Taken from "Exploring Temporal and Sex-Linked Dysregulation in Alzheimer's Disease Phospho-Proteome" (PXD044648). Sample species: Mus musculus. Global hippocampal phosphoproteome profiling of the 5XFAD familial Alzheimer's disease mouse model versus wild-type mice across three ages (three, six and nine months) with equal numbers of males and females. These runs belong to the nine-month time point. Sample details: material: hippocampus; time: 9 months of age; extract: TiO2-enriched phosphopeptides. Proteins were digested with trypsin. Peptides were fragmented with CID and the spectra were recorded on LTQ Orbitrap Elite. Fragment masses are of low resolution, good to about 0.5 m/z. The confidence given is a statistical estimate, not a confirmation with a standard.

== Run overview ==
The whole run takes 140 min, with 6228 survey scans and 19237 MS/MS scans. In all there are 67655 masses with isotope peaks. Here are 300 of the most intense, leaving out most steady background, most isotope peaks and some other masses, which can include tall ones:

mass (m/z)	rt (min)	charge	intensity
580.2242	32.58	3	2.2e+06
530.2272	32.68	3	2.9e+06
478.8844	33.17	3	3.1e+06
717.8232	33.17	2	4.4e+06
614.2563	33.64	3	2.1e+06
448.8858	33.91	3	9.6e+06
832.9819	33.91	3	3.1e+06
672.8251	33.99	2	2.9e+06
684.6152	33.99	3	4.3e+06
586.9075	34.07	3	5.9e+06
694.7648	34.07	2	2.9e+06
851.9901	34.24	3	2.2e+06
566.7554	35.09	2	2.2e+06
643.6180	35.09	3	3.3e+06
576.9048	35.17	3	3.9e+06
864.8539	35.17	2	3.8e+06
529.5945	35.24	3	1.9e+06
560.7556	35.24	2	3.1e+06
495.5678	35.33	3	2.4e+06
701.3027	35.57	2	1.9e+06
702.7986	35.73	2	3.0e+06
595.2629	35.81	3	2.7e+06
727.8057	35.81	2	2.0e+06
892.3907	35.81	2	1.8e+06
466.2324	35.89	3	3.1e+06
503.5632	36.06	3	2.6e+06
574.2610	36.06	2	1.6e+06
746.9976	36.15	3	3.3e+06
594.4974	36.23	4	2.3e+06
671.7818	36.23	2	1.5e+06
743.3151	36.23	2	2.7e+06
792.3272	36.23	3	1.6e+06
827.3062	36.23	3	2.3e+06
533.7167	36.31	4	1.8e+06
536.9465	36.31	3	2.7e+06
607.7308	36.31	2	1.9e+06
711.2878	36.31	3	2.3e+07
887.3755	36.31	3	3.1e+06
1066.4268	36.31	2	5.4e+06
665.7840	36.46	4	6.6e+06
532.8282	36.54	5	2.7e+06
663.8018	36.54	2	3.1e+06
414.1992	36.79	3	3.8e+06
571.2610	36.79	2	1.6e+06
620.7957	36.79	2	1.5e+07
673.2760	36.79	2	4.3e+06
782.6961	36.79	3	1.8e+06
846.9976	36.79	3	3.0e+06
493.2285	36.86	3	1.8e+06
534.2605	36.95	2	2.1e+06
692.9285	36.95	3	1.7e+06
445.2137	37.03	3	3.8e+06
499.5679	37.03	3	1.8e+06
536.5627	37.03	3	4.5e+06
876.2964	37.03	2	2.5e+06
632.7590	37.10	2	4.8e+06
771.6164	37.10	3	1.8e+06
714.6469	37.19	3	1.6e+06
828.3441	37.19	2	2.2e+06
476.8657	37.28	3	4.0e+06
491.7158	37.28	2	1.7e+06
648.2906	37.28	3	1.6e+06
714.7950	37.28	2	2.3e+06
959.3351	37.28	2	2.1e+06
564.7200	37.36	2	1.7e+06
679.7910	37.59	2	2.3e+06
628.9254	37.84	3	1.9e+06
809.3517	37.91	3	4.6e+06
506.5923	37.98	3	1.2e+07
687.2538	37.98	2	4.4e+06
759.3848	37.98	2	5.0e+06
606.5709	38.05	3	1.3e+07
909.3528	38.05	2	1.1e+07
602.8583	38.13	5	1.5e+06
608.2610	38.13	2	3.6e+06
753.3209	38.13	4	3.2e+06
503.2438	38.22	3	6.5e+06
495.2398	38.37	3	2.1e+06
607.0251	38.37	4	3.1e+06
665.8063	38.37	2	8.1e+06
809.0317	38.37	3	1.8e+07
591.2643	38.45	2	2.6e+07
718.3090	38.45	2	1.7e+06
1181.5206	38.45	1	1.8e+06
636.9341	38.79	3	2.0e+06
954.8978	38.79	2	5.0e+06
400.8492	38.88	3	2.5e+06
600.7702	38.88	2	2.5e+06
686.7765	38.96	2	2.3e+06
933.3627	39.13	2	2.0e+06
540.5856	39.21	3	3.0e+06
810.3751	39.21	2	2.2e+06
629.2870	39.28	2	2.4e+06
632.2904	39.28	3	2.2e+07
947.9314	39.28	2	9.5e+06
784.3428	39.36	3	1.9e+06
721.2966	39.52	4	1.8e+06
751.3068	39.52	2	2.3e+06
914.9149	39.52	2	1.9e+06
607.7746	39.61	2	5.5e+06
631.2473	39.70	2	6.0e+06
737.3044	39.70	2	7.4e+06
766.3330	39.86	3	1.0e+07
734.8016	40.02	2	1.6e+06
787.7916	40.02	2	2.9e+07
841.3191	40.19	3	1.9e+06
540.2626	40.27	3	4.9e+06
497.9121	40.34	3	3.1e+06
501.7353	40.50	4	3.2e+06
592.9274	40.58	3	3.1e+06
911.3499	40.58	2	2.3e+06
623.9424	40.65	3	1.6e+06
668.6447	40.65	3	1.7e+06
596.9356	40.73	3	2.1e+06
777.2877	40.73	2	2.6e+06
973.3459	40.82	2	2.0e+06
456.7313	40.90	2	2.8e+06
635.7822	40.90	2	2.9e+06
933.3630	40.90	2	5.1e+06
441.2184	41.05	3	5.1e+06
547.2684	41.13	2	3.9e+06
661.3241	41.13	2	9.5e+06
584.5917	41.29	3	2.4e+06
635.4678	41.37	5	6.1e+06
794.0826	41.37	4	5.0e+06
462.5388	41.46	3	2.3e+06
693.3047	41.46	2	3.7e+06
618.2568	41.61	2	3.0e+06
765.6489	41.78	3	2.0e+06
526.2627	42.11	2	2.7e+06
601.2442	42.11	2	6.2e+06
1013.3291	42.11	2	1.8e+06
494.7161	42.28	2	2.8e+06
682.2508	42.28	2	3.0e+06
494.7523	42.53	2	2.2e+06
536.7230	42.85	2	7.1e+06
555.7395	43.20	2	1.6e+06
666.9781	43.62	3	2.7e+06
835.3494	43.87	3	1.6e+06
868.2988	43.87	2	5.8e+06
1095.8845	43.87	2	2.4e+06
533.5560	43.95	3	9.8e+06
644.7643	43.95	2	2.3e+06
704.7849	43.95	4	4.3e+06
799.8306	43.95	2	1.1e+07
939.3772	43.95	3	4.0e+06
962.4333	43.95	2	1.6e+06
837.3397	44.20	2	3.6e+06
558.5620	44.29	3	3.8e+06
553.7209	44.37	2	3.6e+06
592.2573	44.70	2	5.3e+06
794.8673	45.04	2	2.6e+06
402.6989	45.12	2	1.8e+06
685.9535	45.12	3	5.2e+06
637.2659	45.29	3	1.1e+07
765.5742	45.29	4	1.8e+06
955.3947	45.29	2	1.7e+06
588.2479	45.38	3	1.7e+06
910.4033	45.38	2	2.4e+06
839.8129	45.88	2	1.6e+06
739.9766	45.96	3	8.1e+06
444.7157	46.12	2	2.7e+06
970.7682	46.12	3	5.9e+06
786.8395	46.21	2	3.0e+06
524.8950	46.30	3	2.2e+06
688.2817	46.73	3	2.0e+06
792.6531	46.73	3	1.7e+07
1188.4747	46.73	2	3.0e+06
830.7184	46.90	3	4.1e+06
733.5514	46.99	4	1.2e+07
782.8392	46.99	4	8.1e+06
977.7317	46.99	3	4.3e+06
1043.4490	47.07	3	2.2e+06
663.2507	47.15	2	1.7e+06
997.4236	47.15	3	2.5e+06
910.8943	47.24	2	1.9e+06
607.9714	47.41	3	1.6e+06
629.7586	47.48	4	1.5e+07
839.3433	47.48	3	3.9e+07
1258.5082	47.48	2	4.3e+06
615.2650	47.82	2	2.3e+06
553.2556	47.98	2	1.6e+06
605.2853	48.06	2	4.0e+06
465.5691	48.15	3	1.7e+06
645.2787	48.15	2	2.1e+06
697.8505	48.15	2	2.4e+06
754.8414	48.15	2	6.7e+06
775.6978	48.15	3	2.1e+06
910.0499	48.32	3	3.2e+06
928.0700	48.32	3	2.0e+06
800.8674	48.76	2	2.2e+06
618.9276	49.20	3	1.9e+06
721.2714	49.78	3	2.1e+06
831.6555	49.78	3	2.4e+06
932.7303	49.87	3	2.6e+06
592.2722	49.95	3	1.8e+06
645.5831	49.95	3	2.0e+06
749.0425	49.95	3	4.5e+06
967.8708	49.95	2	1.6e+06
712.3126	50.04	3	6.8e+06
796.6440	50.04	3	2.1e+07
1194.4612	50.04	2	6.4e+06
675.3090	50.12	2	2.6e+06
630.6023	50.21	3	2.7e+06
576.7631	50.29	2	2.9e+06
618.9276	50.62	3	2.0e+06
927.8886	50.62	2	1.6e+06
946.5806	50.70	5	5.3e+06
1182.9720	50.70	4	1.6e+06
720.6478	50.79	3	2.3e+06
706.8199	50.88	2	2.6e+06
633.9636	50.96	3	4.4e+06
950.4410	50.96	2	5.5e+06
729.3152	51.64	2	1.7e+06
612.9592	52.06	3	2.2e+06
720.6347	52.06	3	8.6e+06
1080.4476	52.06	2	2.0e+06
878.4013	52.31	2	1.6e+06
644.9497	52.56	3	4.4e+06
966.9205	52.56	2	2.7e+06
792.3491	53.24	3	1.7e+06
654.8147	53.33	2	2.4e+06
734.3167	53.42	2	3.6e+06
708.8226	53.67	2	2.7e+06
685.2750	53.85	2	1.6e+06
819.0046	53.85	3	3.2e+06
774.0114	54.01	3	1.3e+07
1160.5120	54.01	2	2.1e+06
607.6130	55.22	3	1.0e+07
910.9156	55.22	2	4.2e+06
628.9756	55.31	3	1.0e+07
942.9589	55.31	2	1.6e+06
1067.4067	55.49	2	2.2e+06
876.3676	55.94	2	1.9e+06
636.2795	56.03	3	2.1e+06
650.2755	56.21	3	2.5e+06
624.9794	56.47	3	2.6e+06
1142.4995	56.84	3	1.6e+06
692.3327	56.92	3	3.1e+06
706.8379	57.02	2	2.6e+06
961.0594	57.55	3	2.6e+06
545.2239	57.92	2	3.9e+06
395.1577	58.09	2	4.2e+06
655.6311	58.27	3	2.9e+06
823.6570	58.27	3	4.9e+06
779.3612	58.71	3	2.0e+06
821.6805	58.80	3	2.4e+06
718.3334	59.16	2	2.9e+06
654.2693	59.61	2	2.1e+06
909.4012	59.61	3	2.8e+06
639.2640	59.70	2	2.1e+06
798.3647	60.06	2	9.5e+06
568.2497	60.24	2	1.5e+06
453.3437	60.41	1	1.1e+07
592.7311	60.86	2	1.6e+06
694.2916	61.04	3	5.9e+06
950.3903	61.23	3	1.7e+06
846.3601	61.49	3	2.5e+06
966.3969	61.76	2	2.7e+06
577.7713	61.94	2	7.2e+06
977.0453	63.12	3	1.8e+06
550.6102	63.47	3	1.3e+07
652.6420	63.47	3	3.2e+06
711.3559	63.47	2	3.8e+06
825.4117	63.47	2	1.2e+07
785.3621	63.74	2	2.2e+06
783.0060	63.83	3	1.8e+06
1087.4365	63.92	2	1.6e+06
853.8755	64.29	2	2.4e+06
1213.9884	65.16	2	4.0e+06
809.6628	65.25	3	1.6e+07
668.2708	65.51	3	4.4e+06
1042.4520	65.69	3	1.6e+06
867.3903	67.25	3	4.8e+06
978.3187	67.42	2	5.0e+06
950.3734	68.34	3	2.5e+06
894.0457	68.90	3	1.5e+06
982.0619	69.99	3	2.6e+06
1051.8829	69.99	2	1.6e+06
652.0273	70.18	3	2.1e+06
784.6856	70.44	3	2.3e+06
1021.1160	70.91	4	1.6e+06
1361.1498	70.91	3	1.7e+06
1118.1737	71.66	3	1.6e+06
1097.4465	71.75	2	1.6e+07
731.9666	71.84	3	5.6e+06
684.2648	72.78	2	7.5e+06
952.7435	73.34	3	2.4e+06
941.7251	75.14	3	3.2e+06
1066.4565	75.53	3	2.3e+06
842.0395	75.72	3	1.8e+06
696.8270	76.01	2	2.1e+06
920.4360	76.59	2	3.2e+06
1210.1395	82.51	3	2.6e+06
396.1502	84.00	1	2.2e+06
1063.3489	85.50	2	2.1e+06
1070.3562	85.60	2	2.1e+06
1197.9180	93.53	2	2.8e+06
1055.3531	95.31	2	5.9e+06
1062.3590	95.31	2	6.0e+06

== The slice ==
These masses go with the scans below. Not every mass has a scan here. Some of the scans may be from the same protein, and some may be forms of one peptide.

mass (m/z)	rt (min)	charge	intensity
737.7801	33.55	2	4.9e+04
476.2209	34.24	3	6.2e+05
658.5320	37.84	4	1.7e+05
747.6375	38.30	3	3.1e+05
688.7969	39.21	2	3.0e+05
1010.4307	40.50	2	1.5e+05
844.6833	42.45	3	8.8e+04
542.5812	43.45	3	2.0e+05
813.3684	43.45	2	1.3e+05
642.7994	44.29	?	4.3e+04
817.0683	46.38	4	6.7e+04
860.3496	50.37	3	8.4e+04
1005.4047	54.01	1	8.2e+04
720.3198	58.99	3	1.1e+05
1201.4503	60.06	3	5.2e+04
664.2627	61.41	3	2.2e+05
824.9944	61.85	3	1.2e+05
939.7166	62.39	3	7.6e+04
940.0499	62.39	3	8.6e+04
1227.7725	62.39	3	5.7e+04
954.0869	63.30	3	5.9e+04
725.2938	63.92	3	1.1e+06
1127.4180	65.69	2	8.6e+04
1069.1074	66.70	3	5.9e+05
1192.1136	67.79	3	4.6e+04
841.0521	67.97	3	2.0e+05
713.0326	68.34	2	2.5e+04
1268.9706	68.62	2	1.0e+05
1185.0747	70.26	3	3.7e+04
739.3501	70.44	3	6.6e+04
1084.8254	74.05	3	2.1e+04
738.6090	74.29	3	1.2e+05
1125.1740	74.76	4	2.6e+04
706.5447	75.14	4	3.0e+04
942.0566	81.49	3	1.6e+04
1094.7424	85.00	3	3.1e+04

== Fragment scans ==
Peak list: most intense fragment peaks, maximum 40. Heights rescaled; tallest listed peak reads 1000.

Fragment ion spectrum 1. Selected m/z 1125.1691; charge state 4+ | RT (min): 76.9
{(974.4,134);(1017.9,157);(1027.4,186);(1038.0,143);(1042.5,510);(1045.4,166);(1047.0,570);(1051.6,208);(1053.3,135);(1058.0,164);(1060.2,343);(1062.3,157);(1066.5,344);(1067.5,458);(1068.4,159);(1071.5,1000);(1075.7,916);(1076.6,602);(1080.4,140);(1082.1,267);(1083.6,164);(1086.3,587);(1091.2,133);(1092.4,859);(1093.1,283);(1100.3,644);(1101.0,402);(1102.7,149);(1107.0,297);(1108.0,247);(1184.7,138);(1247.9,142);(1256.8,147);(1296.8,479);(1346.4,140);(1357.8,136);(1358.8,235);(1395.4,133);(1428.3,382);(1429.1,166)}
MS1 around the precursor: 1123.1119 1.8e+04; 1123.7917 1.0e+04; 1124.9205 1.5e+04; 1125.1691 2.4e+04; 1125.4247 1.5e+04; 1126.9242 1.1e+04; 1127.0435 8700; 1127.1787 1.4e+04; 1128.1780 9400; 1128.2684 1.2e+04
Interpreted peaks: no assignments
Suggested sequence: unassigned

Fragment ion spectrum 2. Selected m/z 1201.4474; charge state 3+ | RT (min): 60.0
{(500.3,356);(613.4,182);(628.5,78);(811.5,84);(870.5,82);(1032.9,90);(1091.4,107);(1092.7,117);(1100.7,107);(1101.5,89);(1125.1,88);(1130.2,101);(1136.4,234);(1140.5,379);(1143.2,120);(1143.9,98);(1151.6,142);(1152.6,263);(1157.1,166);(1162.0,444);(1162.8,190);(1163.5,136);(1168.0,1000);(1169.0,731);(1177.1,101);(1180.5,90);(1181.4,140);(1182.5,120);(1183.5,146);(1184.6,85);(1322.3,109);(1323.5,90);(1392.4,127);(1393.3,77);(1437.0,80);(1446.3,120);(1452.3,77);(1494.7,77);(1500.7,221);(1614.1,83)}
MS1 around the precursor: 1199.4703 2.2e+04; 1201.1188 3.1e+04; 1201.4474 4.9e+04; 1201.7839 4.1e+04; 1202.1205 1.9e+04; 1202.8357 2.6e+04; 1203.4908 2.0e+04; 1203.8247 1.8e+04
Interpreted peaks: 500.3 y4, 613.4 y5, 811.5 y7, 628.5 y11++, 870.5 y15++, 1140.5 y19++, 1392.4 y23++, 1500.7 y25++, 1130.2 b18++, 1494.7 b25++, 1180.5 y10-H2O, 1091.4 y19-H3PO4++, 1157.1 y20-H3PO4++, 1446.3 b25-H3PO4++, 1125.1 b19-H3PO4++ or y28+++, 1322.3 b11 or b22-H2O++
Suggested sequence: EVEEDSEDEEMS(ph)EDEDDS(ph)SGEEEVVIPQKK with an M+1 precursor - 40%; alternatively EVEEDSEDEEMS(ph)EDEDDSS(ph)GEEEVVIPQKK with an M+1 precursor - 35%; alternatively EVEEDSEDEEMSEDEDDS(ph)S(ph)GEEEVVIPQKK with an M+1 precursor - 10%
Positional isomers that this scan does not fully resolve.

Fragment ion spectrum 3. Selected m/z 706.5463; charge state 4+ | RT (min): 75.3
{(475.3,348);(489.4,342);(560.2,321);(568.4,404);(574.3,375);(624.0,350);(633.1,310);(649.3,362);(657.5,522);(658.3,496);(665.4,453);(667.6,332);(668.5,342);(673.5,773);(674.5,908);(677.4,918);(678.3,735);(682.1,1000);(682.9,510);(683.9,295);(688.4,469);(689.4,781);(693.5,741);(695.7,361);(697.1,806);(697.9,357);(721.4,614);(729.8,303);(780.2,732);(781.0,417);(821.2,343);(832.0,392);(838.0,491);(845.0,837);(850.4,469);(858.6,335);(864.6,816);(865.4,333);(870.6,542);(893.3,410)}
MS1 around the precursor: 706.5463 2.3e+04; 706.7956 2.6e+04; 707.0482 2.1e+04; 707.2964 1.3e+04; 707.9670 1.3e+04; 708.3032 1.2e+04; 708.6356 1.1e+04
Interpreted peaks: 475.3 y4, 574.3 y5, 721.4 y6, 850.4 y7, 729.8 y12++, 845.0 y14++, 682.1 precursor-H3PO4++++
Suggested sequence: DVMSDETNNEETES(ph)PSQEFVNITK - 75%; alternatively DVMSDETNNEETESPS(ph)QEFVNITK - 10%
Positional isomers that this scan does not fully resolve.

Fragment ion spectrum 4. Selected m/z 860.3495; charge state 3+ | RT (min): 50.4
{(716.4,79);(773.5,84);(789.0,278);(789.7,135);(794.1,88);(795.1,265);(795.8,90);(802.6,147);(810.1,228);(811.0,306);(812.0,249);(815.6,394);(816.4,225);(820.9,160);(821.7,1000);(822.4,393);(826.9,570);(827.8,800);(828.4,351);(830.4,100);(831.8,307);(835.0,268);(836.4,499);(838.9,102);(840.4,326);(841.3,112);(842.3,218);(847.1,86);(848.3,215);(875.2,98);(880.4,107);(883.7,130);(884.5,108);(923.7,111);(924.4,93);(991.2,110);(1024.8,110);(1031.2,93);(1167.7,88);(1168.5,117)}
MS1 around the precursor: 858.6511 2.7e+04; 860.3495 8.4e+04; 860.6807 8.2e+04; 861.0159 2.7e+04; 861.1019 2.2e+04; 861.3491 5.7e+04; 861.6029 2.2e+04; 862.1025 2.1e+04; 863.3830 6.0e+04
Interpreted peaks: 840.4 y16++, 991.2 y19++, 835.0 y17-H3PO4++, 827.8 precursor-H3PO4+++
Suggested sequence: SNS(ph)TETLSPAKS(ph)PSSSTGS(ph)IASSR - 10%; alternatively S(ph)NSTETLSPAKS(ph)PSSSTGS(ph)IASSR - 10%; alternatively SNST(ph)ETLSPAKS(ph)PSSSTGS(ph)IASSR - 5%
Positional isomers that this scan does not fully resolve.

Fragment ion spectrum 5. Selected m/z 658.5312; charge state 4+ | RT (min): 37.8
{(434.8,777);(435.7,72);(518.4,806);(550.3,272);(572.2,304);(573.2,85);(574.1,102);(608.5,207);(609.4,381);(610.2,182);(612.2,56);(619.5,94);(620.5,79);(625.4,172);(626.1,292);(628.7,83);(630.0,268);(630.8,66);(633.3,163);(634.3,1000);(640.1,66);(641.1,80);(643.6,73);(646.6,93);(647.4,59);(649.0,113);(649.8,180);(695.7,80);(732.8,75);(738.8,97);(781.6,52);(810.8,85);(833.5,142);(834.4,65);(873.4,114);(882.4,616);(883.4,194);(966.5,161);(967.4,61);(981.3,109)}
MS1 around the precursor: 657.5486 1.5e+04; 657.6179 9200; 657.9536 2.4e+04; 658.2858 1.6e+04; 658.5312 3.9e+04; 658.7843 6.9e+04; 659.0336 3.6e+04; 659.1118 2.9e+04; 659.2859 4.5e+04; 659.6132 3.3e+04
Interpreted peaks: 572.2 y5, 434.8 y8++, 518.4 y14+++, 781.6 b14++, 550.3 b15+++, 882.4 b16++, 738.8 b21+++, 833.5 b16-H3PO4++, 873.4 b16-H2O++, 612.2 b18-H3PO4+++, 966.5 b18++ or y9-NH3, 981.3 b10-H3PO4 or b19-H3PO4++, 634.3 precursor-H3PO4++++, 573.2 y5 13C
Suggested sequence: GGS(ph)SEELHDSPRDNSDPAKPGNER - 35%; alternatively GGSS(ph)EELHDSPRDNSDPAKPGNER - 30%; alternatively GGSSEELHDS(ph)PRDNSDPAKPGNER - 20%
Positional isomers that this scan does not fully resolve.

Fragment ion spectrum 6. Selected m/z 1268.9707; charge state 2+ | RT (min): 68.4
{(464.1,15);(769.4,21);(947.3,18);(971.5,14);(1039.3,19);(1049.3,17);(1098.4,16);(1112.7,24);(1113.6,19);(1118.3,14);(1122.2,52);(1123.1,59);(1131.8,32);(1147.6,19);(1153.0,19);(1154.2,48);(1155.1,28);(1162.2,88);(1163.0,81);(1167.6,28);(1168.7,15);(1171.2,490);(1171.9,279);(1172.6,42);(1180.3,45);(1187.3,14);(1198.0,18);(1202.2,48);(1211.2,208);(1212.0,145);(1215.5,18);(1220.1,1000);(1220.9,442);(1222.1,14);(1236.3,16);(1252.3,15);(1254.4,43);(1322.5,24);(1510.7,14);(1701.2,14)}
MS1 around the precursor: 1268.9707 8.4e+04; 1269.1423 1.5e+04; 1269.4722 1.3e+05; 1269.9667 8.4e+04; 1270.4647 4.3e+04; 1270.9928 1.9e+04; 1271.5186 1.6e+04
Interpreted peaks: 1215.5 y9, 1112.7 y17++, 1322.5 b11, 1510.7 b13, 1254.4 y10-H2O, 1167.6 b10-H3PO4, 1220.1 precursor-H3PO4++, 1168.7 b10-H3PO4 13C
Suggested sequence: IAELEEERS(ph)QGSTS(ph)NS(ph)DWMK - 20%; alternatively IAELEEERS(ph)QGS(ph)TS(ph)NSDWMK - 20%; alternatively IAELEEERS(ph)QGS(ph)TSNS(ph)DWMK - 15%; alternatively IAELEEERS(ph)QGST(ph)S(ph)NSDWMK - 10%
Positional isomers that this scan does not fully resolve.

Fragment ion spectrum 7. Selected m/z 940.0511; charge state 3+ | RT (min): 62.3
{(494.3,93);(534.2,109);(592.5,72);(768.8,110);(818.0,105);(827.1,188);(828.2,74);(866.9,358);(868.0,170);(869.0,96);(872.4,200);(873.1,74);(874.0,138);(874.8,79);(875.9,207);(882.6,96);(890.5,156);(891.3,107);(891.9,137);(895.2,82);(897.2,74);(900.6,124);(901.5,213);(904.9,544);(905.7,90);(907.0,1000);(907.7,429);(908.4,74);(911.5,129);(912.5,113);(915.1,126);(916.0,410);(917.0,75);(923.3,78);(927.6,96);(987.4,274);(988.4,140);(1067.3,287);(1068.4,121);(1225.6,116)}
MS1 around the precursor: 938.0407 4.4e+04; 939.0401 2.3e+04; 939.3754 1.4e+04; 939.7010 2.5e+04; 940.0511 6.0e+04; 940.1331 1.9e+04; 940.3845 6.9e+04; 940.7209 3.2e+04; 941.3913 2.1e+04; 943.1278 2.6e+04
Interpreted peaks: 890.5 y8, 987.4 y9, 494.3 y9++, 592.5 y11++, 901.5 y23+++, 818.0 b13++, 916.0 b15++, 872.4 y8-H2O, 897.2 b8-H3PO4, 768.8 b13-H3PO4++, 907.0 precursor-H3PO4+++, 988.4 y9 13C
Suggested sequence: DENERAS(ph)LS(ph)PMDEPVPDSESPVEK with an M+1 precursor - 45%; alternatively DENERASLS(ph)PMDEPVPDSES(ph)PVEK with an M+1 precursor - 10%
Positional isomers that this scan does not fully resolve.

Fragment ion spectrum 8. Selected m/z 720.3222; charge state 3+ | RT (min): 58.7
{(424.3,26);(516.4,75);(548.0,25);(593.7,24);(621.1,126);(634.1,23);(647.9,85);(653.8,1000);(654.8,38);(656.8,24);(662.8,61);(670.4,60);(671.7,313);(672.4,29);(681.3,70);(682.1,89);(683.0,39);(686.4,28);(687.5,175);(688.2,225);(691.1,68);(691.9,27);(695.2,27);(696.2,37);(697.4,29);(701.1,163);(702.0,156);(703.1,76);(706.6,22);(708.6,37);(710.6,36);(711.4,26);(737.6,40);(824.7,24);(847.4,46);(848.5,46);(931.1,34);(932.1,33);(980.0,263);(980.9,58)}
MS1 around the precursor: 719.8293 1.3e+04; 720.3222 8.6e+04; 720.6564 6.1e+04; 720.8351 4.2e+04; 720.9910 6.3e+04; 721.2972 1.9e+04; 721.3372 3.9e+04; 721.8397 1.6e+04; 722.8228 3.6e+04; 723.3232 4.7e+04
Interpreted peaks: no assignments
Suggested sequence: unassigned

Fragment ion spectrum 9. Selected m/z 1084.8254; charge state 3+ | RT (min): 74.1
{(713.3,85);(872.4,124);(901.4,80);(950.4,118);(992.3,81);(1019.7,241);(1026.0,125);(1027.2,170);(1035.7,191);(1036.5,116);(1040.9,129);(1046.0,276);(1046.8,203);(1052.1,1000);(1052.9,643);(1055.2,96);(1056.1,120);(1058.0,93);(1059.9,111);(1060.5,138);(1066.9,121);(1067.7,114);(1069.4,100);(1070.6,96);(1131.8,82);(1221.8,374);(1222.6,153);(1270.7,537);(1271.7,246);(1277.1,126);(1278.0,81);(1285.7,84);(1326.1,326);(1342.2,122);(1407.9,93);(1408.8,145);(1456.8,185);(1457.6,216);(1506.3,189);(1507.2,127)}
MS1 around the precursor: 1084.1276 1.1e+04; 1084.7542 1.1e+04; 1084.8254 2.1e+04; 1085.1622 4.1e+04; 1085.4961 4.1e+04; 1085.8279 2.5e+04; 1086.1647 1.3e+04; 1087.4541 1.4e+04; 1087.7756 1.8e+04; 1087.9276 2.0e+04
Interpreted peaks: 992.3 y9, 872.4 y16++, 950.4 y17++, 1270.7 y23++, 1456.8 y26++, 1506.3 y27++, 713.3 b6, 1066.9 b19++, 901.4 y17-H3PO4++, 1285.7 y24-H3PO4++, 1407.9 y26-H3PO4++, 1221.8 y23-H3PO4++ or y22++, 1342.2 b25-H3PO4++ or y25-H3PO4++, 1052.1 precursor-H3PO4+++
Suggested sequence: LQVMIQPSEDIVRPENGPEQPQAGS(ph)SAS(ph)K - 30%; alternatively LQVMIQPSEDIVRPENGPEQPQAGS(ph)S(ph)ASK - 30%; alternatively LQVMIQPSEDIVRPENGPEQPQAGSS(ph)AS(ph)K - 30%
Positional isomers that this scan does not fully resolve.

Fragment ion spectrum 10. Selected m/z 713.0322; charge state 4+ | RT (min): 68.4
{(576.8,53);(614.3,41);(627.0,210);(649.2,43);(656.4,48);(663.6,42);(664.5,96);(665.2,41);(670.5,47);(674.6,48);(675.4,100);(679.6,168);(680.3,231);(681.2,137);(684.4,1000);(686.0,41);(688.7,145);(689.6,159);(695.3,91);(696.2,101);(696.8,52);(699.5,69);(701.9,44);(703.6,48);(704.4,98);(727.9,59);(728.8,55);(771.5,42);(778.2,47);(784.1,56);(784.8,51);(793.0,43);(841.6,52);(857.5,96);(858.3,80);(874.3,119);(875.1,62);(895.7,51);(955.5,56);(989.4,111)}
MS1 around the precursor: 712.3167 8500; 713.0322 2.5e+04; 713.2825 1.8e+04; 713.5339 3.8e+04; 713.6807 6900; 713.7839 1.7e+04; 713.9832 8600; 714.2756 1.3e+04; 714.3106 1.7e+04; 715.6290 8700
Interpreted peaks: no assignments
Suggested sequence: unassigned

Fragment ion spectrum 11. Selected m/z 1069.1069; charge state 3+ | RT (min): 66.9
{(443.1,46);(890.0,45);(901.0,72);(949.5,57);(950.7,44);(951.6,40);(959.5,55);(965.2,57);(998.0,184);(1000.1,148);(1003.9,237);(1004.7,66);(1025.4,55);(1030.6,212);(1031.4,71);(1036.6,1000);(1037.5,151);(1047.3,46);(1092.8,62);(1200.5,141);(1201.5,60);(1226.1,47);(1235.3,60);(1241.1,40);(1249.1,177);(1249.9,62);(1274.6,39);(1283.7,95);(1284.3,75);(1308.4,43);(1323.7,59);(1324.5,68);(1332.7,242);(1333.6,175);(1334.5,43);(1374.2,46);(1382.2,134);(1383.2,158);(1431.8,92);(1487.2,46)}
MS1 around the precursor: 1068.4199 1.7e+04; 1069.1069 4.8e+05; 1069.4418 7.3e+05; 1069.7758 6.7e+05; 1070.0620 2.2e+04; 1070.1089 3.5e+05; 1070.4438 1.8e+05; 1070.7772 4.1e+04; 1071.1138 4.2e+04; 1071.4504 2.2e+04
Interpreted peaks: 1047.3 y8, 1000.1 y17++, 1092.8 y19++, 1200.5 y21++, 1249.1 y22++, 1332.7 y23++, 1382.2 y24++, 1431.8 y25++, 998.0 y26+++, 443.1 b4, 1283.7 y23-H3PO4++, 1323.7 y23-H2O++, 1487.2 y26-H2O++, 901.0 b18-H3PO4++, 1036.6 precursor-H3PO4+++
Suggested sequence: TLEVVS(ph)PSQSVTGSAGHT(ph)PYYQS(ph)PTDEK - 35%; alternatively TLEVVS(ph)PSQSVTGS(ph)AGHTPYYQS(ph)PTDEK - 25%; alternatively TLEVVS(ph)PSQSVT(ph)GSAGHTPYYQS(ph)PTDEK - 10%
Positional isomers that this scan does not fully resolve.

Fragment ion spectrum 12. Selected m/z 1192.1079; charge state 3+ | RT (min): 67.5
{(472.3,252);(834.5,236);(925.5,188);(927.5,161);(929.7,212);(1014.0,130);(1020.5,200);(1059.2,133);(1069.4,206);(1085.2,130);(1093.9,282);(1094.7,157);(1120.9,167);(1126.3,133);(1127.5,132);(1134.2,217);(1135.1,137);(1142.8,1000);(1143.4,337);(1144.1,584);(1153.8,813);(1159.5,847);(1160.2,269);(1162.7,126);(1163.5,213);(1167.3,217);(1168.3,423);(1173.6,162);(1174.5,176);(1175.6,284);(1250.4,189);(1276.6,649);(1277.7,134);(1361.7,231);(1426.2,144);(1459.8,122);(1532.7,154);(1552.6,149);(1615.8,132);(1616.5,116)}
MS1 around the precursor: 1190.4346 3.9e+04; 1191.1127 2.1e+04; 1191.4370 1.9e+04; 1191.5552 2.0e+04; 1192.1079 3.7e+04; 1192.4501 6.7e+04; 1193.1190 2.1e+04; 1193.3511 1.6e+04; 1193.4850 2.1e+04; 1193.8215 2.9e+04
Interpreted peaks: 472.3 y4, 1069.4 y9, 1250.4 y10, 834.5 y13++, 927.5 y15++, 1020.5 y17++, 1085.2 y18++, 1175.6 y19++, 1276.6 y21++, 1361.7 y23++, 1426.2 y24++, 1615.8 y27++, 1162.7 b21++, 1153.8 b21-H2O++, 1159.5 precursor-H3PO4+++
Suggested sequence: GSAES(ph)PDEGITTT(ph)EGEGEC(cam)EQT(ph)PEELEPVEK - 40%; alternatively GSAES(ph)PDEGITT(ph)TEGEGEC(cam)EQT(ph)PEELEPVEK - 15%; alternatively GSAES(ph)PDEGIT(ph)TTEGEGEC(cam)EQT(ph)PEELEPVEK - 10%; alternatively GS(ph)AESPDEGITTT(ph)EGEGEC(cam)EQT(ph)PEELEPVEK - 10%
Positional isomers that this scan does not fully resolve.

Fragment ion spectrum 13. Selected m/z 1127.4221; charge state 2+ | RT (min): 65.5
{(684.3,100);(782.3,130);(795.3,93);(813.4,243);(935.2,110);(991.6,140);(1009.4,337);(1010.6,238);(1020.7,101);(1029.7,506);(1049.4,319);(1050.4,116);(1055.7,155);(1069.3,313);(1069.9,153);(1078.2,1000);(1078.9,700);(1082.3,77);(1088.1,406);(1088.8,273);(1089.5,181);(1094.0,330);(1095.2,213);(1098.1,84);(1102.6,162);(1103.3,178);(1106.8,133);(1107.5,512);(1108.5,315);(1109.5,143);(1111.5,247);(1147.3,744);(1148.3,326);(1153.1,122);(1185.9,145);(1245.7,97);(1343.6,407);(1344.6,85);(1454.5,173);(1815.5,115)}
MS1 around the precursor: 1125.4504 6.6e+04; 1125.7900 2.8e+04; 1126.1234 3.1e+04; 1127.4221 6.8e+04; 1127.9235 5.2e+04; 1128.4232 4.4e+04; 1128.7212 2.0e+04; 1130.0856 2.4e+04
Interpreted peaks: 935.2 y7, 1147.3 y9, 1343.6 y11, 1815.5 y15, 782.3 b7, 1107.5 b10, 1049.4 y9-H3PO4, 1245.7 y11-H3PO4, 1454.5 y12-H2O, 684.3 b7-H3PO4, 813.4 b8-H3PO4, 1009.4 b10-H3PO4, 1089.5 b10-H2O, 1078.2 precursor-H3PO4++, 1010.6 b10-H3PO4 13C, 1108.5 b10 13C, 1148.3 y9 13C, 1344.6 y11 13C
Suggested sequence: ASLS(ph)PMDEPVPDS(ph)ES(ph)PVEK - 75%; alternatively AS(ph)LSPMDEPVPDS(ph)ES(ph)PVEK - 10%
Positional isomers that this scan does not fully resolve.

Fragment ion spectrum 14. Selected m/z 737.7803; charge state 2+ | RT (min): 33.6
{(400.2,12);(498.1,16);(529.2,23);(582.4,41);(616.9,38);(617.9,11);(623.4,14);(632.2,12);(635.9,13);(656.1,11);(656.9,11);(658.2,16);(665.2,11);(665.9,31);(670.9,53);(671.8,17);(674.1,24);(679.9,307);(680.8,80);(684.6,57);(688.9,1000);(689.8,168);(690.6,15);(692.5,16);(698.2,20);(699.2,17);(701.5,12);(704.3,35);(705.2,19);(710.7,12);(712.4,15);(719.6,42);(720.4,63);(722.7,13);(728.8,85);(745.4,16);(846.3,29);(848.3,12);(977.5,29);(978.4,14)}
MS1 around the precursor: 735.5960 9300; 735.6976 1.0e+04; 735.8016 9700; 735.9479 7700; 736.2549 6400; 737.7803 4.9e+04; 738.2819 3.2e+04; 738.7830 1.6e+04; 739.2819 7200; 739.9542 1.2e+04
Interpreted peaks: 529.2 y5, 846.3 y8, 977.5 y9, 582.4 y11++, 665.9 y12++, 616.9 y12-H3PO4++, 400.2 b5-H3PO4, 632.2 b7-H3PO4, 848.3 b9-H3PO4, 688.9 precursor-H3PO4++, 728.8 precursor-H2O++, 978.4 y9 13C
Suggested sequence: SGS(ph)GEMTSEGSHTK - 85%; alternatively S(ph)GSGEMTSEGSHTK - 15%
Positional isomers that this scan does not fully resolve.

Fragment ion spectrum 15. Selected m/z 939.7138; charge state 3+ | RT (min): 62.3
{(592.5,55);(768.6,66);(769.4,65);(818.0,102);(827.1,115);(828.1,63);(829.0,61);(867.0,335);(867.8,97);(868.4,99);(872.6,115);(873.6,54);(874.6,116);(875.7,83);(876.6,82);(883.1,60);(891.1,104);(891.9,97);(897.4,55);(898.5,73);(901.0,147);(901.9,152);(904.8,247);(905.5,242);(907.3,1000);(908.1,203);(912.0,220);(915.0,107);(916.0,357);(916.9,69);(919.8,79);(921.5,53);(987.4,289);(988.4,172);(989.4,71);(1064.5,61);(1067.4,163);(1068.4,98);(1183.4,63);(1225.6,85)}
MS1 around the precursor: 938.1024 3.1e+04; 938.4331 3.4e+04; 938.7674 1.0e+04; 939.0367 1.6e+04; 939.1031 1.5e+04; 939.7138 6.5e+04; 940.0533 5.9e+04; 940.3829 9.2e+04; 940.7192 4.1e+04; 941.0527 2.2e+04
Interpreted peaks: 987.4 y9, 1183.4 y11, 592.5 y11++, 912.0 y16++, 818.0 b13++, 916.0 b15++, 897.4 b8-H3PO4, 1064.5 b9-H3PO4, 768.6 b13-H3PO4++, 907.3 precursor-H3PO4+++, 988.4 y9 13C
Suggested sequence: DENERAS(ph)LS(ph)PMDEPVPDSESPVEK - 75%; alternatively DENERASLS(ph)PMDEPVPDSES(ph)PVEK - 10%
Positional isomers that this scan does not fully resolve.

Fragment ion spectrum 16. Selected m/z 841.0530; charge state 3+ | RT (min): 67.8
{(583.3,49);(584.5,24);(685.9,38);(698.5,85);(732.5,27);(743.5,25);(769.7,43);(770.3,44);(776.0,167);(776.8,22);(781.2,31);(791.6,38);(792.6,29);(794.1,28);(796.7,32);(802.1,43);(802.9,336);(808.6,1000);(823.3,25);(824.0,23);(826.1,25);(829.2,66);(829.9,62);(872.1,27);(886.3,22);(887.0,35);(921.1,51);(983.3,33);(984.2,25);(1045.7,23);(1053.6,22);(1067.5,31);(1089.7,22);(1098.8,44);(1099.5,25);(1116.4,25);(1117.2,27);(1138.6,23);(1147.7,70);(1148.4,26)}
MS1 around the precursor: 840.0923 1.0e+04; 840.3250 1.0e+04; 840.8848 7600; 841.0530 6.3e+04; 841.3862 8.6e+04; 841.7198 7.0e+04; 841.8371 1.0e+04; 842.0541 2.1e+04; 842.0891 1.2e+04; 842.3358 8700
Interpreted peaks: no assignments
Suggested sequence: not identified

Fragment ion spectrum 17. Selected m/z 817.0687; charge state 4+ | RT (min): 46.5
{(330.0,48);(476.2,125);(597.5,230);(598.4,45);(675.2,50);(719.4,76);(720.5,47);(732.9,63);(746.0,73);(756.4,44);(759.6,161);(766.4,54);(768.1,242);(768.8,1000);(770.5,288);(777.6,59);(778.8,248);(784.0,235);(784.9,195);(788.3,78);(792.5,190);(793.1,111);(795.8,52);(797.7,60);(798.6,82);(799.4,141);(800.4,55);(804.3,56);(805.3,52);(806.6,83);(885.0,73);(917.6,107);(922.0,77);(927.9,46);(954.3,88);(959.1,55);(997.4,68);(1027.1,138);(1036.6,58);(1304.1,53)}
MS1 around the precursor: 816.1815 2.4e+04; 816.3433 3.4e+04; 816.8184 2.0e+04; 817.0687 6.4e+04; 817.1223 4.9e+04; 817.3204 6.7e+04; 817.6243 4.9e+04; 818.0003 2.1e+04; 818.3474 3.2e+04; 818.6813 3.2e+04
Interpreted peaks: 597.5 y10++, 719.4 y12++, 732.9 y19+++, 917.6 y23+++, 1027.1 y26+++, 1036.6 b18++, 793.1 b7-H2O, 777.6 b21-H3PO4+++, 792.5 precursor-H3PO4++++
Suggested sequence: GEAEQS(ph)EEEGEEEDKAEDAREEGYEPDK with an M+1 precursor - 40%; alternatively GEAEQSEEEGEEEDKAEDAREEGY(ph)EPDK with an M+1 precursor - 20%
Positional isomers that this scan does not fully resolve.

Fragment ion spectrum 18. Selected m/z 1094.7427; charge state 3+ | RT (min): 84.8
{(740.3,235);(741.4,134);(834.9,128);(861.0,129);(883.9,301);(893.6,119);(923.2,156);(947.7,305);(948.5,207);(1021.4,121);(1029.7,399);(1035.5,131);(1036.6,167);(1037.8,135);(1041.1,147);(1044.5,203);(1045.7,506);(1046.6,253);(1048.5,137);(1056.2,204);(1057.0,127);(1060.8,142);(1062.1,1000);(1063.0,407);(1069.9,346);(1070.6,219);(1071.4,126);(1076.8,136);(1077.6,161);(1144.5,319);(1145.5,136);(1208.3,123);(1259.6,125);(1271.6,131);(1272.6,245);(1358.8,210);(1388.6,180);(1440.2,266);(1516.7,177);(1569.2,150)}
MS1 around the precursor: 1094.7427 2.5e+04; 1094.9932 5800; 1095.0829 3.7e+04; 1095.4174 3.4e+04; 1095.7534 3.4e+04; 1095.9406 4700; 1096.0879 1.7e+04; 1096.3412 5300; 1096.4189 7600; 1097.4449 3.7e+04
Interpreted peaks: 883.9 y14++, 947.7 y16++, 1069.9 y18++, 1208.3 y20++, 1144.5 b10, 1259.6 b11, 1388.6 b12, 1516.7 b14, 861.0 b16++, 834.9 y14-H3PO4++, 740.3 y6 or b7, 1062.1 precursor-H3PO4+++, 1145.5 b10 13C
Suggested sequence: (pyro)-QGVDDIEKFEDEGAGFEES(ph)S(ph)ETGDYEEK - 40%; alternatively (pyro)-QGVDDIEKFEDEGAGFEES(ph)SET(ph)GDYEEK - 15%; alternatively (pyro)-QGVDDIEKFEDEGAGFEESS(ph)ET(ph)GDYEEK - 10%; alternatively (pyro)-QGVDDIEKFEDEGAGFEES(ph)SETGDY(ph)EEK - 10%
Positional isomers that this scan does not fully resolve.

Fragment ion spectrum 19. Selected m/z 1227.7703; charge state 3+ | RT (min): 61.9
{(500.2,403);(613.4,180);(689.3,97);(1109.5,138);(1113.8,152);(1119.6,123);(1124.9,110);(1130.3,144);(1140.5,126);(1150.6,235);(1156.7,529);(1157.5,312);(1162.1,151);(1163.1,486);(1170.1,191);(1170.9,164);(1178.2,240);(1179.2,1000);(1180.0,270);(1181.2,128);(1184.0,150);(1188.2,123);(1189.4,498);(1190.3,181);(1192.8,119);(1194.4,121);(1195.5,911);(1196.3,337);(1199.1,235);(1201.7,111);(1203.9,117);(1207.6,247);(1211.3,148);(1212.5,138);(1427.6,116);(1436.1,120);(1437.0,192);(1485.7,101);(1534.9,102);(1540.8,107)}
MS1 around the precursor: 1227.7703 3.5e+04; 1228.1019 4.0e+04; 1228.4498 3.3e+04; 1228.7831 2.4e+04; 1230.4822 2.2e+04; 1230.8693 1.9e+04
Interpreted peaks: 500.2 y4, 613.4 y5, 1140.5 y19++, 1540.8 y25++, 1130.3 b18++, 1436.1 b23++, 1485.7 b24++, 1534.9 b25++, 1157.5 y20-H3PO4++, 1195.5 precursor-H3PO4+++
Suggested sequence: EVEEDS(ph)EDEEMS(ph)EDEDDSS(ph)GEEEVVIPQKK - 20%; alternatively EVEEDS(ph)EDEEMS(ph)EDEDDS(ph)SGEEEVVIPQKK - 20%; alternatively EVEEDS(ph)EDEEMSEDEDDS(ph)S(ph)GEEEVVIPQKK - 15%
Positional isomers that this scan does not fully resolve.

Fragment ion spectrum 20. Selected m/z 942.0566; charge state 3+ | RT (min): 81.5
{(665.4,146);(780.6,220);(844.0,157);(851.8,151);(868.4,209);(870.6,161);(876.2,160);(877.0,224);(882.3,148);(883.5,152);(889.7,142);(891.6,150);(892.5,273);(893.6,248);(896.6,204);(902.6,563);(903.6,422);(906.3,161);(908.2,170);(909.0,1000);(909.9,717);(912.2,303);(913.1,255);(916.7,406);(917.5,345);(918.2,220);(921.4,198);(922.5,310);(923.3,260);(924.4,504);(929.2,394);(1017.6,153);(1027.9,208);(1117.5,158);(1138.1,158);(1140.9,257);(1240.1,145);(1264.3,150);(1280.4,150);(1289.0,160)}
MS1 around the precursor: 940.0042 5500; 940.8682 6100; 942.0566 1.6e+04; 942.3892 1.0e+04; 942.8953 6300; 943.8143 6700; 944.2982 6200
Interpreted peaks: no assignments
Suggested sequence: no reliable match

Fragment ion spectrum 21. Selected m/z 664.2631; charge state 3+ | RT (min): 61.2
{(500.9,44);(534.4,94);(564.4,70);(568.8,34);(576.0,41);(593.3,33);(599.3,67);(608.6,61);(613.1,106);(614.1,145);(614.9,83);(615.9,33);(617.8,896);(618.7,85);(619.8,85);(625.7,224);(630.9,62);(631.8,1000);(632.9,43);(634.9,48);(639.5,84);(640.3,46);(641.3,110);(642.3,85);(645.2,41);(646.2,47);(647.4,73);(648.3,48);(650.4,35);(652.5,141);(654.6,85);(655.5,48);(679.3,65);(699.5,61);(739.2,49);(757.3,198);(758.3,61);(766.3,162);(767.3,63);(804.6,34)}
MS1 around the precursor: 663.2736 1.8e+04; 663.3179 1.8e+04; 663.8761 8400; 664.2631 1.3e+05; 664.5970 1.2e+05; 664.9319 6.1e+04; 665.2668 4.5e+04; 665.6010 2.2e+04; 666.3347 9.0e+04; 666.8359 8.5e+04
Interpreted peaks: 679.3 y7, 766.3 y8, 534.4 y11++, 617.8 y12++, 757.3 b6, 613.1 b10++, 631.8 precursor-H3PO4+++, 758.3 b6 13C, 767.3 y8 13C
Suggested sequence: ESS(ph)PLYS(ph)PGFSDSTSAAK - 70%; alternatively ES(ph)SPLYS(ph)PGFSDSTSAAK - 20%
Positional isomers that this scan does not fully resolve.

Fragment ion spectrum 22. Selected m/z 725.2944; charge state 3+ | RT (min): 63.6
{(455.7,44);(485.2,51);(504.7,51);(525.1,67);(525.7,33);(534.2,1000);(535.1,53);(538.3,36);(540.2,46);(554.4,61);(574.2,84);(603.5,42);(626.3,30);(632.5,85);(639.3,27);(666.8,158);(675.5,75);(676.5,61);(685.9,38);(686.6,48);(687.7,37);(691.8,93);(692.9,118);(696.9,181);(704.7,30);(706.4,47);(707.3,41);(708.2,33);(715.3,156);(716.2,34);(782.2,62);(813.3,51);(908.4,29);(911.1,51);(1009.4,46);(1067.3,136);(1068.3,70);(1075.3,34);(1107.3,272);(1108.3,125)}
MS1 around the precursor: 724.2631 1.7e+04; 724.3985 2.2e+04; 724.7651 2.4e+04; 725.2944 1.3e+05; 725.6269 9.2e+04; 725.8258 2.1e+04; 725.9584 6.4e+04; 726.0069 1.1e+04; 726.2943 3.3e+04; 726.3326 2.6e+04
Interpreted peaks: 639.3 y5, 1067.3 y9, 534.2 y9++, 632.5 y11++, 696.9 y12++, 782.2 b7, 504.7 b9++, 1107.3 b10, 485.2 y9-H3PO4++, 813.3 b8-H3PO4, 455.7 b9-H3PO4++, 1009.4 b10-H3PO4, 692.9 precursor-H3PO4+++, 1068.3 y9 13C, 1108.3 b10 13C
Suggested sequence: ASLS(ph)PMDEPVPDSES(ph)PVEK - 70%; alternatively AS(ph)LSPMDEPVPDSES(ph)PVEK - 15%
Positional isomers that this scan does not fully resolve.

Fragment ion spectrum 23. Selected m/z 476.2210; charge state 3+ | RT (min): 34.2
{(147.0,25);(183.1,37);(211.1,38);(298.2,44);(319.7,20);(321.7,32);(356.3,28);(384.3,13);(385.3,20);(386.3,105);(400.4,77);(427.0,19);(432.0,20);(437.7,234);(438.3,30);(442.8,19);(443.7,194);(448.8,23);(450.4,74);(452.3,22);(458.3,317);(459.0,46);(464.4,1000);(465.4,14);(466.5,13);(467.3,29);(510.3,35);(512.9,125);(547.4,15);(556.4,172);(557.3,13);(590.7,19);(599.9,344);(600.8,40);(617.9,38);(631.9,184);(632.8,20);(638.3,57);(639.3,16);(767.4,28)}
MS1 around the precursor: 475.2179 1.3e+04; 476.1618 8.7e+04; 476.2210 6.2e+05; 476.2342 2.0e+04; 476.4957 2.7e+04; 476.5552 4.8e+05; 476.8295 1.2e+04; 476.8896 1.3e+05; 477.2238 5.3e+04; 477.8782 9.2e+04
Interpreted peaks: 147.0 y1, 510.3 y4, 638.3 y5, 767.4 y6, 448.8 y7++, 512.9 y8++, 556.4 y9++, 599.9 y10++, 211.1 b2-H2O, 298.2 b3-H2O, 385.3 b4-H2O, 386.3 b7-H2O++, 450.4 b8-H2O++, 631.9 b11-H2O++, 443.7 precursor-H3PO4+++, 639.3 y5 13C
Suggested sequence: EVSSKEEQS(ph)PVK - 99%

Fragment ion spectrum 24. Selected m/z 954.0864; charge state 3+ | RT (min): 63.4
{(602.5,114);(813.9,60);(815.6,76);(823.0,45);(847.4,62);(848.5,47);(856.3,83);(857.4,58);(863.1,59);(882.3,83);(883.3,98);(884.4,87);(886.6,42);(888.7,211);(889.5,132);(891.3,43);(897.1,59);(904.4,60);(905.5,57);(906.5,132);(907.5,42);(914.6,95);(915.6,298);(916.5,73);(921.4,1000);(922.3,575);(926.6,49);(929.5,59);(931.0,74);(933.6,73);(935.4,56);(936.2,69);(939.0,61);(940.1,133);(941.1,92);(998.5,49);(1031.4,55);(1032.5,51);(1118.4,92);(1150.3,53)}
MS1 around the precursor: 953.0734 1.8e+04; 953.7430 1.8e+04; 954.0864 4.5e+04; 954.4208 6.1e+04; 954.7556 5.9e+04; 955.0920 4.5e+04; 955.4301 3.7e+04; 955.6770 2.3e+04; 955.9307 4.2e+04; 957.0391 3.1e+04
Interpreted peaks: 847.4 y7, 1118.4 y10, 856.3 y15++, 940.1 y17++, 915.6 b16++, 933.6 y9-H3PO4, 823.0 b15-H3PO4++, 906.5 b16-H2O++, 921.4 precursor-H3PO4+++
Suggested sequence: DVSDERLS(ph)PAKS(ph)PSLSPSPPS(ph)PIEK - 30%; alternatively DVS(ph)DERLSPAKS(ph)PSLSPSPPS(ph)PIEK - 15%; alternatively DVSDERLS(ph)PAKS(ph)PSLSPS(ph)PPSPIEK - 10%; alternatively DVSDERLS(ph)PAKSPSLS(ph)PSPPS(ph)PIEK - 5%
Positional isomers that this scan does not fully resolve.

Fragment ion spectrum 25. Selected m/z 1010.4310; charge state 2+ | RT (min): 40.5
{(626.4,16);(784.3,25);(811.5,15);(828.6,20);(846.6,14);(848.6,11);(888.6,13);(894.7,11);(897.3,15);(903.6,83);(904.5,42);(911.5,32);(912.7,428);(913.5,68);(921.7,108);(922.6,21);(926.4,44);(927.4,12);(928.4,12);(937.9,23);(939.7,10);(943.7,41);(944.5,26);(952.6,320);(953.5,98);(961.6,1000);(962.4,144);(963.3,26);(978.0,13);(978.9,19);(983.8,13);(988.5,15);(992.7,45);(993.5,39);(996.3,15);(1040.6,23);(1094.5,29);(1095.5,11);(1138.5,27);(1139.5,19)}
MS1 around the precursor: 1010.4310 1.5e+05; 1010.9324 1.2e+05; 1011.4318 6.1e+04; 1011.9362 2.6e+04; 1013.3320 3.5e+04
Interpreted peaks: 926.4 y8, 1138.5 y10, 1094.5 b10, 943.7 y9-H3PO4, 1040.6 y10-H3PO4, 626.4 b6-H3PO4, 784.3 b8-H3PO4, 961.6 precursor-H3PO4++, 927.4 y8 13C, 944.5 y9-H3PO4 13C, 1095.5 b10 13C, 1139.5 y10 13C
Suggested sequence: NS(ph)LETVGTPDS(ph)GRGRGEK - 45%; alternatively NSLETVGT(ph)PDS(ph)GRGRGEK - 25%; alternatively NSLET(ph)VGTPDS(ph)GRGRGEK - 15%
Positional isomers that this scan does not fully resolve.

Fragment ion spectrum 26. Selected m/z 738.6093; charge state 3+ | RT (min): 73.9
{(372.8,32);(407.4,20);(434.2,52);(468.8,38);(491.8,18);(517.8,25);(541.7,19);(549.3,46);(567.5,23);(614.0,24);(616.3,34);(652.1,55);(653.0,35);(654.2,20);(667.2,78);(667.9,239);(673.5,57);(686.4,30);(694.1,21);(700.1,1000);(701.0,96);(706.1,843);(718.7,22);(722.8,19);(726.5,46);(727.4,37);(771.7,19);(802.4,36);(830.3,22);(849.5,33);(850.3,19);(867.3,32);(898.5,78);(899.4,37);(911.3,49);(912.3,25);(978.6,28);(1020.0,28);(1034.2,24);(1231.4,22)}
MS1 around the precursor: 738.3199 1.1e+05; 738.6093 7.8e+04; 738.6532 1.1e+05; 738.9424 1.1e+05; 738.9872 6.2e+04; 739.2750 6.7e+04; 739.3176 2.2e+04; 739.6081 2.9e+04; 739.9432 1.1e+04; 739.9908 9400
Interpreted peaks: 867.3 y7, 434.2 y7++, 517.8 y8++, 898.5 y14++, 978.6 y15++, 468.8 y8-H3PO4++, 541.7 b9-H3PO4++, 706.1 precursor-H3PO4+++
Suggested sequence: EEC(cam)PRPMS(ph)IS(ph)PPDFS(ph)PK - 70%

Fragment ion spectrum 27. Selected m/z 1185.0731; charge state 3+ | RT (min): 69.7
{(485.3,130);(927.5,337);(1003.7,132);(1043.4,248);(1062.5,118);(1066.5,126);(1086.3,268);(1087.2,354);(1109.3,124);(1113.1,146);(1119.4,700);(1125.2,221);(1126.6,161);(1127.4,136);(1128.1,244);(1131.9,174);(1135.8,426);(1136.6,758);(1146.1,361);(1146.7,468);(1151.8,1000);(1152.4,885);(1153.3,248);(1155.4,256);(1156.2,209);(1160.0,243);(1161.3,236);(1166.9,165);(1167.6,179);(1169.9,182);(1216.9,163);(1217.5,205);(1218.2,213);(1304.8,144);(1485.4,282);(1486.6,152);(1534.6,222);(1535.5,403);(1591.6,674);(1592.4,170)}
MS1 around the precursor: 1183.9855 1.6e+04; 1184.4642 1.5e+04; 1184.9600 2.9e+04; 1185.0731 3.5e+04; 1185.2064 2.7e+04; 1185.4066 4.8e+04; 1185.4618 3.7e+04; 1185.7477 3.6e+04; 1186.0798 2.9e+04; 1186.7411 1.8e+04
Interpreted peaks: 485.3 y4, 1062.5 b9, 1591.6 b26++, 1485.4 b24++ or y25-H3PO4++, 1152.4 precursor-H3PO4+++
Suggested sequence: EVEEDSEDEEMS(ph)EDEDDS(ph)S(ph)GEEEVVIPQK - 20%; alternatively EVEEDS(ph)EDEEMS(ph)EDEDDSS(ph)GEEEVVIPQK - 10%; alternatively EVEEDS(ph)EDEEMS(ph)EDEDDS(ph)SGEEEVVIPQK - 10%; alternatively EVEEDS(ph)EDEEMSEDEDDS(ph)S(ph)GEEEVVIPQK - 5%
Positional isomers that this scan does not fully resolve.

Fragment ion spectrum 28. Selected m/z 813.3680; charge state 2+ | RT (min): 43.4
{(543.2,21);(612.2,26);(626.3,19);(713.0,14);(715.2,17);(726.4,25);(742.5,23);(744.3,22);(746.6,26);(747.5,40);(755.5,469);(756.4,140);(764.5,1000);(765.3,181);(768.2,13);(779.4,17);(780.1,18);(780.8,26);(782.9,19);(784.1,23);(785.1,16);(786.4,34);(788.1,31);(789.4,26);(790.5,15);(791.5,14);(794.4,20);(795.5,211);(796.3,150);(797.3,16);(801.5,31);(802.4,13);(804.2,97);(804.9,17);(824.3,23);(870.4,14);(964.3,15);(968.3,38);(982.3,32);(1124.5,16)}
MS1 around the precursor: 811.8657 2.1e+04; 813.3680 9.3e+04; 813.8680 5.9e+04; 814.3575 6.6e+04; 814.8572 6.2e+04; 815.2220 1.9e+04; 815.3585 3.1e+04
Interpreted peaks: 612.2 y5, 824.3 y7, 982.3 y9, 726.4 y7-H3PO4, 764.5 precursor-H3PO4++, 804.2 precursor-H2O++
Suggested sequence: NSLETVGTPDS(ph)GRGR - 90%; alternatively NSLETVGT(ph)PDSGRGR - 5%
Positional isomers that this scan does not fully resolve.

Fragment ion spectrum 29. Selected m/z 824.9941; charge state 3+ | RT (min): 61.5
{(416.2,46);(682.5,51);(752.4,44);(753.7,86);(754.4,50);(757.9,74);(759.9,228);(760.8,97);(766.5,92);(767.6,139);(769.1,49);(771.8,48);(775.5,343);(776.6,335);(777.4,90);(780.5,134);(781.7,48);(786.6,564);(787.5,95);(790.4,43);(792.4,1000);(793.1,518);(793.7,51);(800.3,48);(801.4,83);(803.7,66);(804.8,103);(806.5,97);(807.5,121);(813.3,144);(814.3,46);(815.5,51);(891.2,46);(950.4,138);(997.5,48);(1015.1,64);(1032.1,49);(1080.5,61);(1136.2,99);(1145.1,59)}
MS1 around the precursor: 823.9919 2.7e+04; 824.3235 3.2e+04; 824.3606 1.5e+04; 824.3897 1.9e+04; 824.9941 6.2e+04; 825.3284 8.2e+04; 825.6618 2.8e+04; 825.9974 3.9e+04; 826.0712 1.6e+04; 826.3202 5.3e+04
Interpreted peaks: 752.4 y12++, 1080.5 y17++, 1145.1 y18++, 997.5 b17++, 950.4 y15-H2O++, 1136.2 y18-H2O++, 790.4 b14-H3PO4++, 891.2 b16-H3PO4++, 792.4 precursor-H3PO4+++
Suggested sequence: IAELEEERS(ph)QGSTS(ph)NSDWM(ox)K - 15%; alternatively IAELEEERSQGS(ph)TS(ph)NSDWM(ox)K - 15%; alternatively IAELEEERS(ph)QGS(ph)TSNSDWM(ox)K - 10%; alternatively IAELEEERS(ph)QGSTSNS(ph)DWM(ox)K - 10%
Positional isomers that this scan does not fully resolve.

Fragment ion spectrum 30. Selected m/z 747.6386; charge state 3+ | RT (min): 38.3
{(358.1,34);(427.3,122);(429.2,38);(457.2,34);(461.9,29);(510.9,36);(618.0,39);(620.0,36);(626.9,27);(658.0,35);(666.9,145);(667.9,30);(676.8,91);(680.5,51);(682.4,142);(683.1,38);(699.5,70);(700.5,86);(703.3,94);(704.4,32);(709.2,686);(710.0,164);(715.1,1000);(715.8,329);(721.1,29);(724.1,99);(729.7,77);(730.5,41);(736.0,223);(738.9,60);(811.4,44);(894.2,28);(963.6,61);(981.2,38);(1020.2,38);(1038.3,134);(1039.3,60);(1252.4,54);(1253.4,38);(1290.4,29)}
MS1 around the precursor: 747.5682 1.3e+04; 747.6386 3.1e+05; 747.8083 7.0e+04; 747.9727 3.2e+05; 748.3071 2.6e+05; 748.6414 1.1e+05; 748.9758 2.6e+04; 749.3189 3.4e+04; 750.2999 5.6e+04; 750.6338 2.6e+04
Interpreted peaks: 427.3 y8++, 510.9 y9++, 666.9 y12++, 963.6 y17++, 680.5 y18+++, 709.2 y19+++, 721.1 b6, 461.9 y9-H3PO4++, 618.0 y12-H3PO4++, 676.8 y19-H3PO4+++, 703.3 b6-H2O, 724.1 b7-H3PO4, 811.4 b8-H3PO4, 1290.4 b12-H3PO4, 715.1 precursor-H3PO4+++, 704.4 b6-H2O 13C
Suggested sequence: DSLS(ph)THTSPSQS(ph)PNSVHGSR - 40%; alternatively DS(ph)LSTHTSPSQS(ph)PNSVHGSR - 10%; alternatively DSLST(ph)HTSPSQS(ph)PNSVHGSR - 10%; alternatively DSLSTHTS(ph)PSQS(ph)PNSVHGSR - 10%
Positional isomers that this scan does not fully resolve.

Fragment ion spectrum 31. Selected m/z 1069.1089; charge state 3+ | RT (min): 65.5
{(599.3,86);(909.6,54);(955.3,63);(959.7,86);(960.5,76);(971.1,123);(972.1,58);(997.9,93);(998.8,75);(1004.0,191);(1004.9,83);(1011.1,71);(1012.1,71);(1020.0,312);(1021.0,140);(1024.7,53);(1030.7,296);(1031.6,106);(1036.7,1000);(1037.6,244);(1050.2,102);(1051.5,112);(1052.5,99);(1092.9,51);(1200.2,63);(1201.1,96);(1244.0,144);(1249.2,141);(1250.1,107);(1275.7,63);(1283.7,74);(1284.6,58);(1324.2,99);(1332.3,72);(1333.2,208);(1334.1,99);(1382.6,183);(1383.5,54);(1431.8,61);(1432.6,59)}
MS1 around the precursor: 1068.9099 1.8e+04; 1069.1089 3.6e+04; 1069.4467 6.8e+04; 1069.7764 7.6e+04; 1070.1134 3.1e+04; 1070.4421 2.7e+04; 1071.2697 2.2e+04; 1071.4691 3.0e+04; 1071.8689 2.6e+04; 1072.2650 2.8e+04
Interpreted peaks: 909.6 y16++, 959.7 y17++, 1092.9 y19++, 1249.2 y22++, 1431.8 y25++, 997.9 y26+++, 1283.7 y23-H3PO4++, 1036.7 precursor-H3PO4+++
Suggested sequence: TLEVVS(ph)PSQS(ph)VTGSAGHTPYYQS(ph)PTDEK - 55%; alternatively TLEVVS(ph)PSQS(ph)VTGSAGHT(ph)PYYQSPTDEK - 10%; alternatively TLEVVS(ph)PSQS(ph)VTGSAGHTPYYQSPT(ph)DEK - 5%; alternatively TLEVVS(ph)PSQSVTGSAGHTPYY(ph)QS(ph)PTDEK - 5%
Positional isomers that this scan does not fully resolve.

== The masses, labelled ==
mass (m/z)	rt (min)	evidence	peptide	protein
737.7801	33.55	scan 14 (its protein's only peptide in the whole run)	SGS(ph)GEMTSEGSHTK (site uncertain)	Bltp3b (rests on one peptide)
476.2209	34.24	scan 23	EVSSKEEQS(ph)PVK	Map1b
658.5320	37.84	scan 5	GGS(ph)SEELHDSPRDNSDPAKPGNER (site uncertain)	Hdgfl2
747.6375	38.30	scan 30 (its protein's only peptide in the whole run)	DSLS(ph)THTSPSQS(ph)PNSVHGSR (only a guess)	Rbsn, if the peptide is right (rests on one peptide)
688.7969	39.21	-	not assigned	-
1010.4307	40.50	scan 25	NS(ph)LETVGTPDS(ph)GRGRGEK (site uncertain)	Syt7
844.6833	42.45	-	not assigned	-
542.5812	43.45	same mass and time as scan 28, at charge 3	NSLETVGTPDS(ph)GRGR (site uncertain)	Syt7
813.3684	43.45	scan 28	NSLETVGTPDS(ph)GRGR (site uncertain)	Syt7
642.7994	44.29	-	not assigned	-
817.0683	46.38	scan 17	GEAEQS(ph)EEEGEEEDKAEDAREEGYEPDK with an M+1 precursor (only a guess)	Map1b, if the peptide is right
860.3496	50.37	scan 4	SNS(ph)TETLSPAKS(ph)PSSSTGS(ph)IASSR (only a guess)	Adam22, if the peptide is right
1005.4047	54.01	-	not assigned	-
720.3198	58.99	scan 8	not assigned	-
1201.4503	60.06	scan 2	EVEEDSEDEEMS(ph)EDEDDS(ph)SGEEEVVIPQKK with an M+1 precursor (site uncertain)	Ncl
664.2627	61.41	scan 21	ESS(ph)PLYS(ph)PGFSDSTSAAK (site uncertain)	Map1b
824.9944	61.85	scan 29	IAELEEERS(ph)QGSTS(ph)NSDWM(ox)K (only a guess)	Map1b, if the peptide is right
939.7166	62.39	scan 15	DENERAS(ph)LS(ph)PMDEPVPDSESPVEK (site uncertain)	Map1b
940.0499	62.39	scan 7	DENERAS(ph)LS(ph)PMDEPVPDSESPVEK with an M+1 precursor (only a guess)	Map1b, if the peptide is right
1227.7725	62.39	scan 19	EVEEDS(ph)EDEEMS(ph)EDEDDSS(ph)GEEEVVIPQKK (only a guess)	Ncl, if the peptide is right
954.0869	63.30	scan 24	DVSDERLS(ph)PAKS(ph)PSLSPSPPS(ph)PIEK (only a guess)	Map1b, if the peptide is right
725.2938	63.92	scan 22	ASLS(ph)PMDEPVPDSES(ph)PVEK (site uncertain)	Map1b
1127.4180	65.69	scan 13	ASLS(ph)PMDEPVPDS(ph)ES(ph)PVEK (site uncertain)	Map1b
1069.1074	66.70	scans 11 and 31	TLEVVS(ph)PSQS(ph)VTGSAGHTPYYQS(ph)PTDEK (uncertain)	Map1b, if the peptide is right
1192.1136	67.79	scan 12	GSAES(ph)PDEGITTT(ph)EGEGEC(cam)EQT(ph)PEELEPVEK (only a guess)	Map1b, if the peptide is right
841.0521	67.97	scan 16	not assigned	-
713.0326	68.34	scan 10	not assigned	-
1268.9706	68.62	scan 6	IAELEEERS(ph)QGSTS(ph)NS(ph)DWMK (only a guess)	Map1b, if the peptide is right
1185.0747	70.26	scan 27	EVEEDSEDEEMS(ph)EDEDDS(ph)S(ph)GEEEVVIPQK (only a guess)	Ncl, if the peptide is right
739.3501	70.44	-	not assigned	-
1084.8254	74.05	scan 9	LQVMIQPSEDIVRPENGPEQPQAGS(ph)SAS(ph)K (site uncertain)	Slc6a1
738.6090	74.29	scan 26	EEC(cam)PRPMS(ph)IS(ph)PPDFS(ph)PK (uncertain)	Map1b, if the peptide is right
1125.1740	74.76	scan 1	not assigned	-
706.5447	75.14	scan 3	DVMSDETNNEETES(ph)PSQEFVNITK (site uncertain)	Map1b
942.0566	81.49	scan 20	not assigned	-
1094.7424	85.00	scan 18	(pyro)-QGVDDIEKFEDEGAGFEES(ph)S(ph)ETGDYEEK (only a guess)	Map1b, if the peptide is right

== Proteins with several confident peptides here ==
- Scans 3, 13, 15, 21, 22 and 23: 5 peptides of Microtubule-associated protein 1B (Map1b, P14873). These scans cover residues 606-617, 1138-1161, 1365-1388 and 1787-1804 of its 2464 residues. Scans 6, 7, 11, 12, 17, 18, 24, 26, 29 and 31 may belong here too.
- Scans 25 and 28: 2 peptides of Synaptotagmin-7 (Syt7, Q9R0N7). These scans cover residues 51-68 of its 403 residues.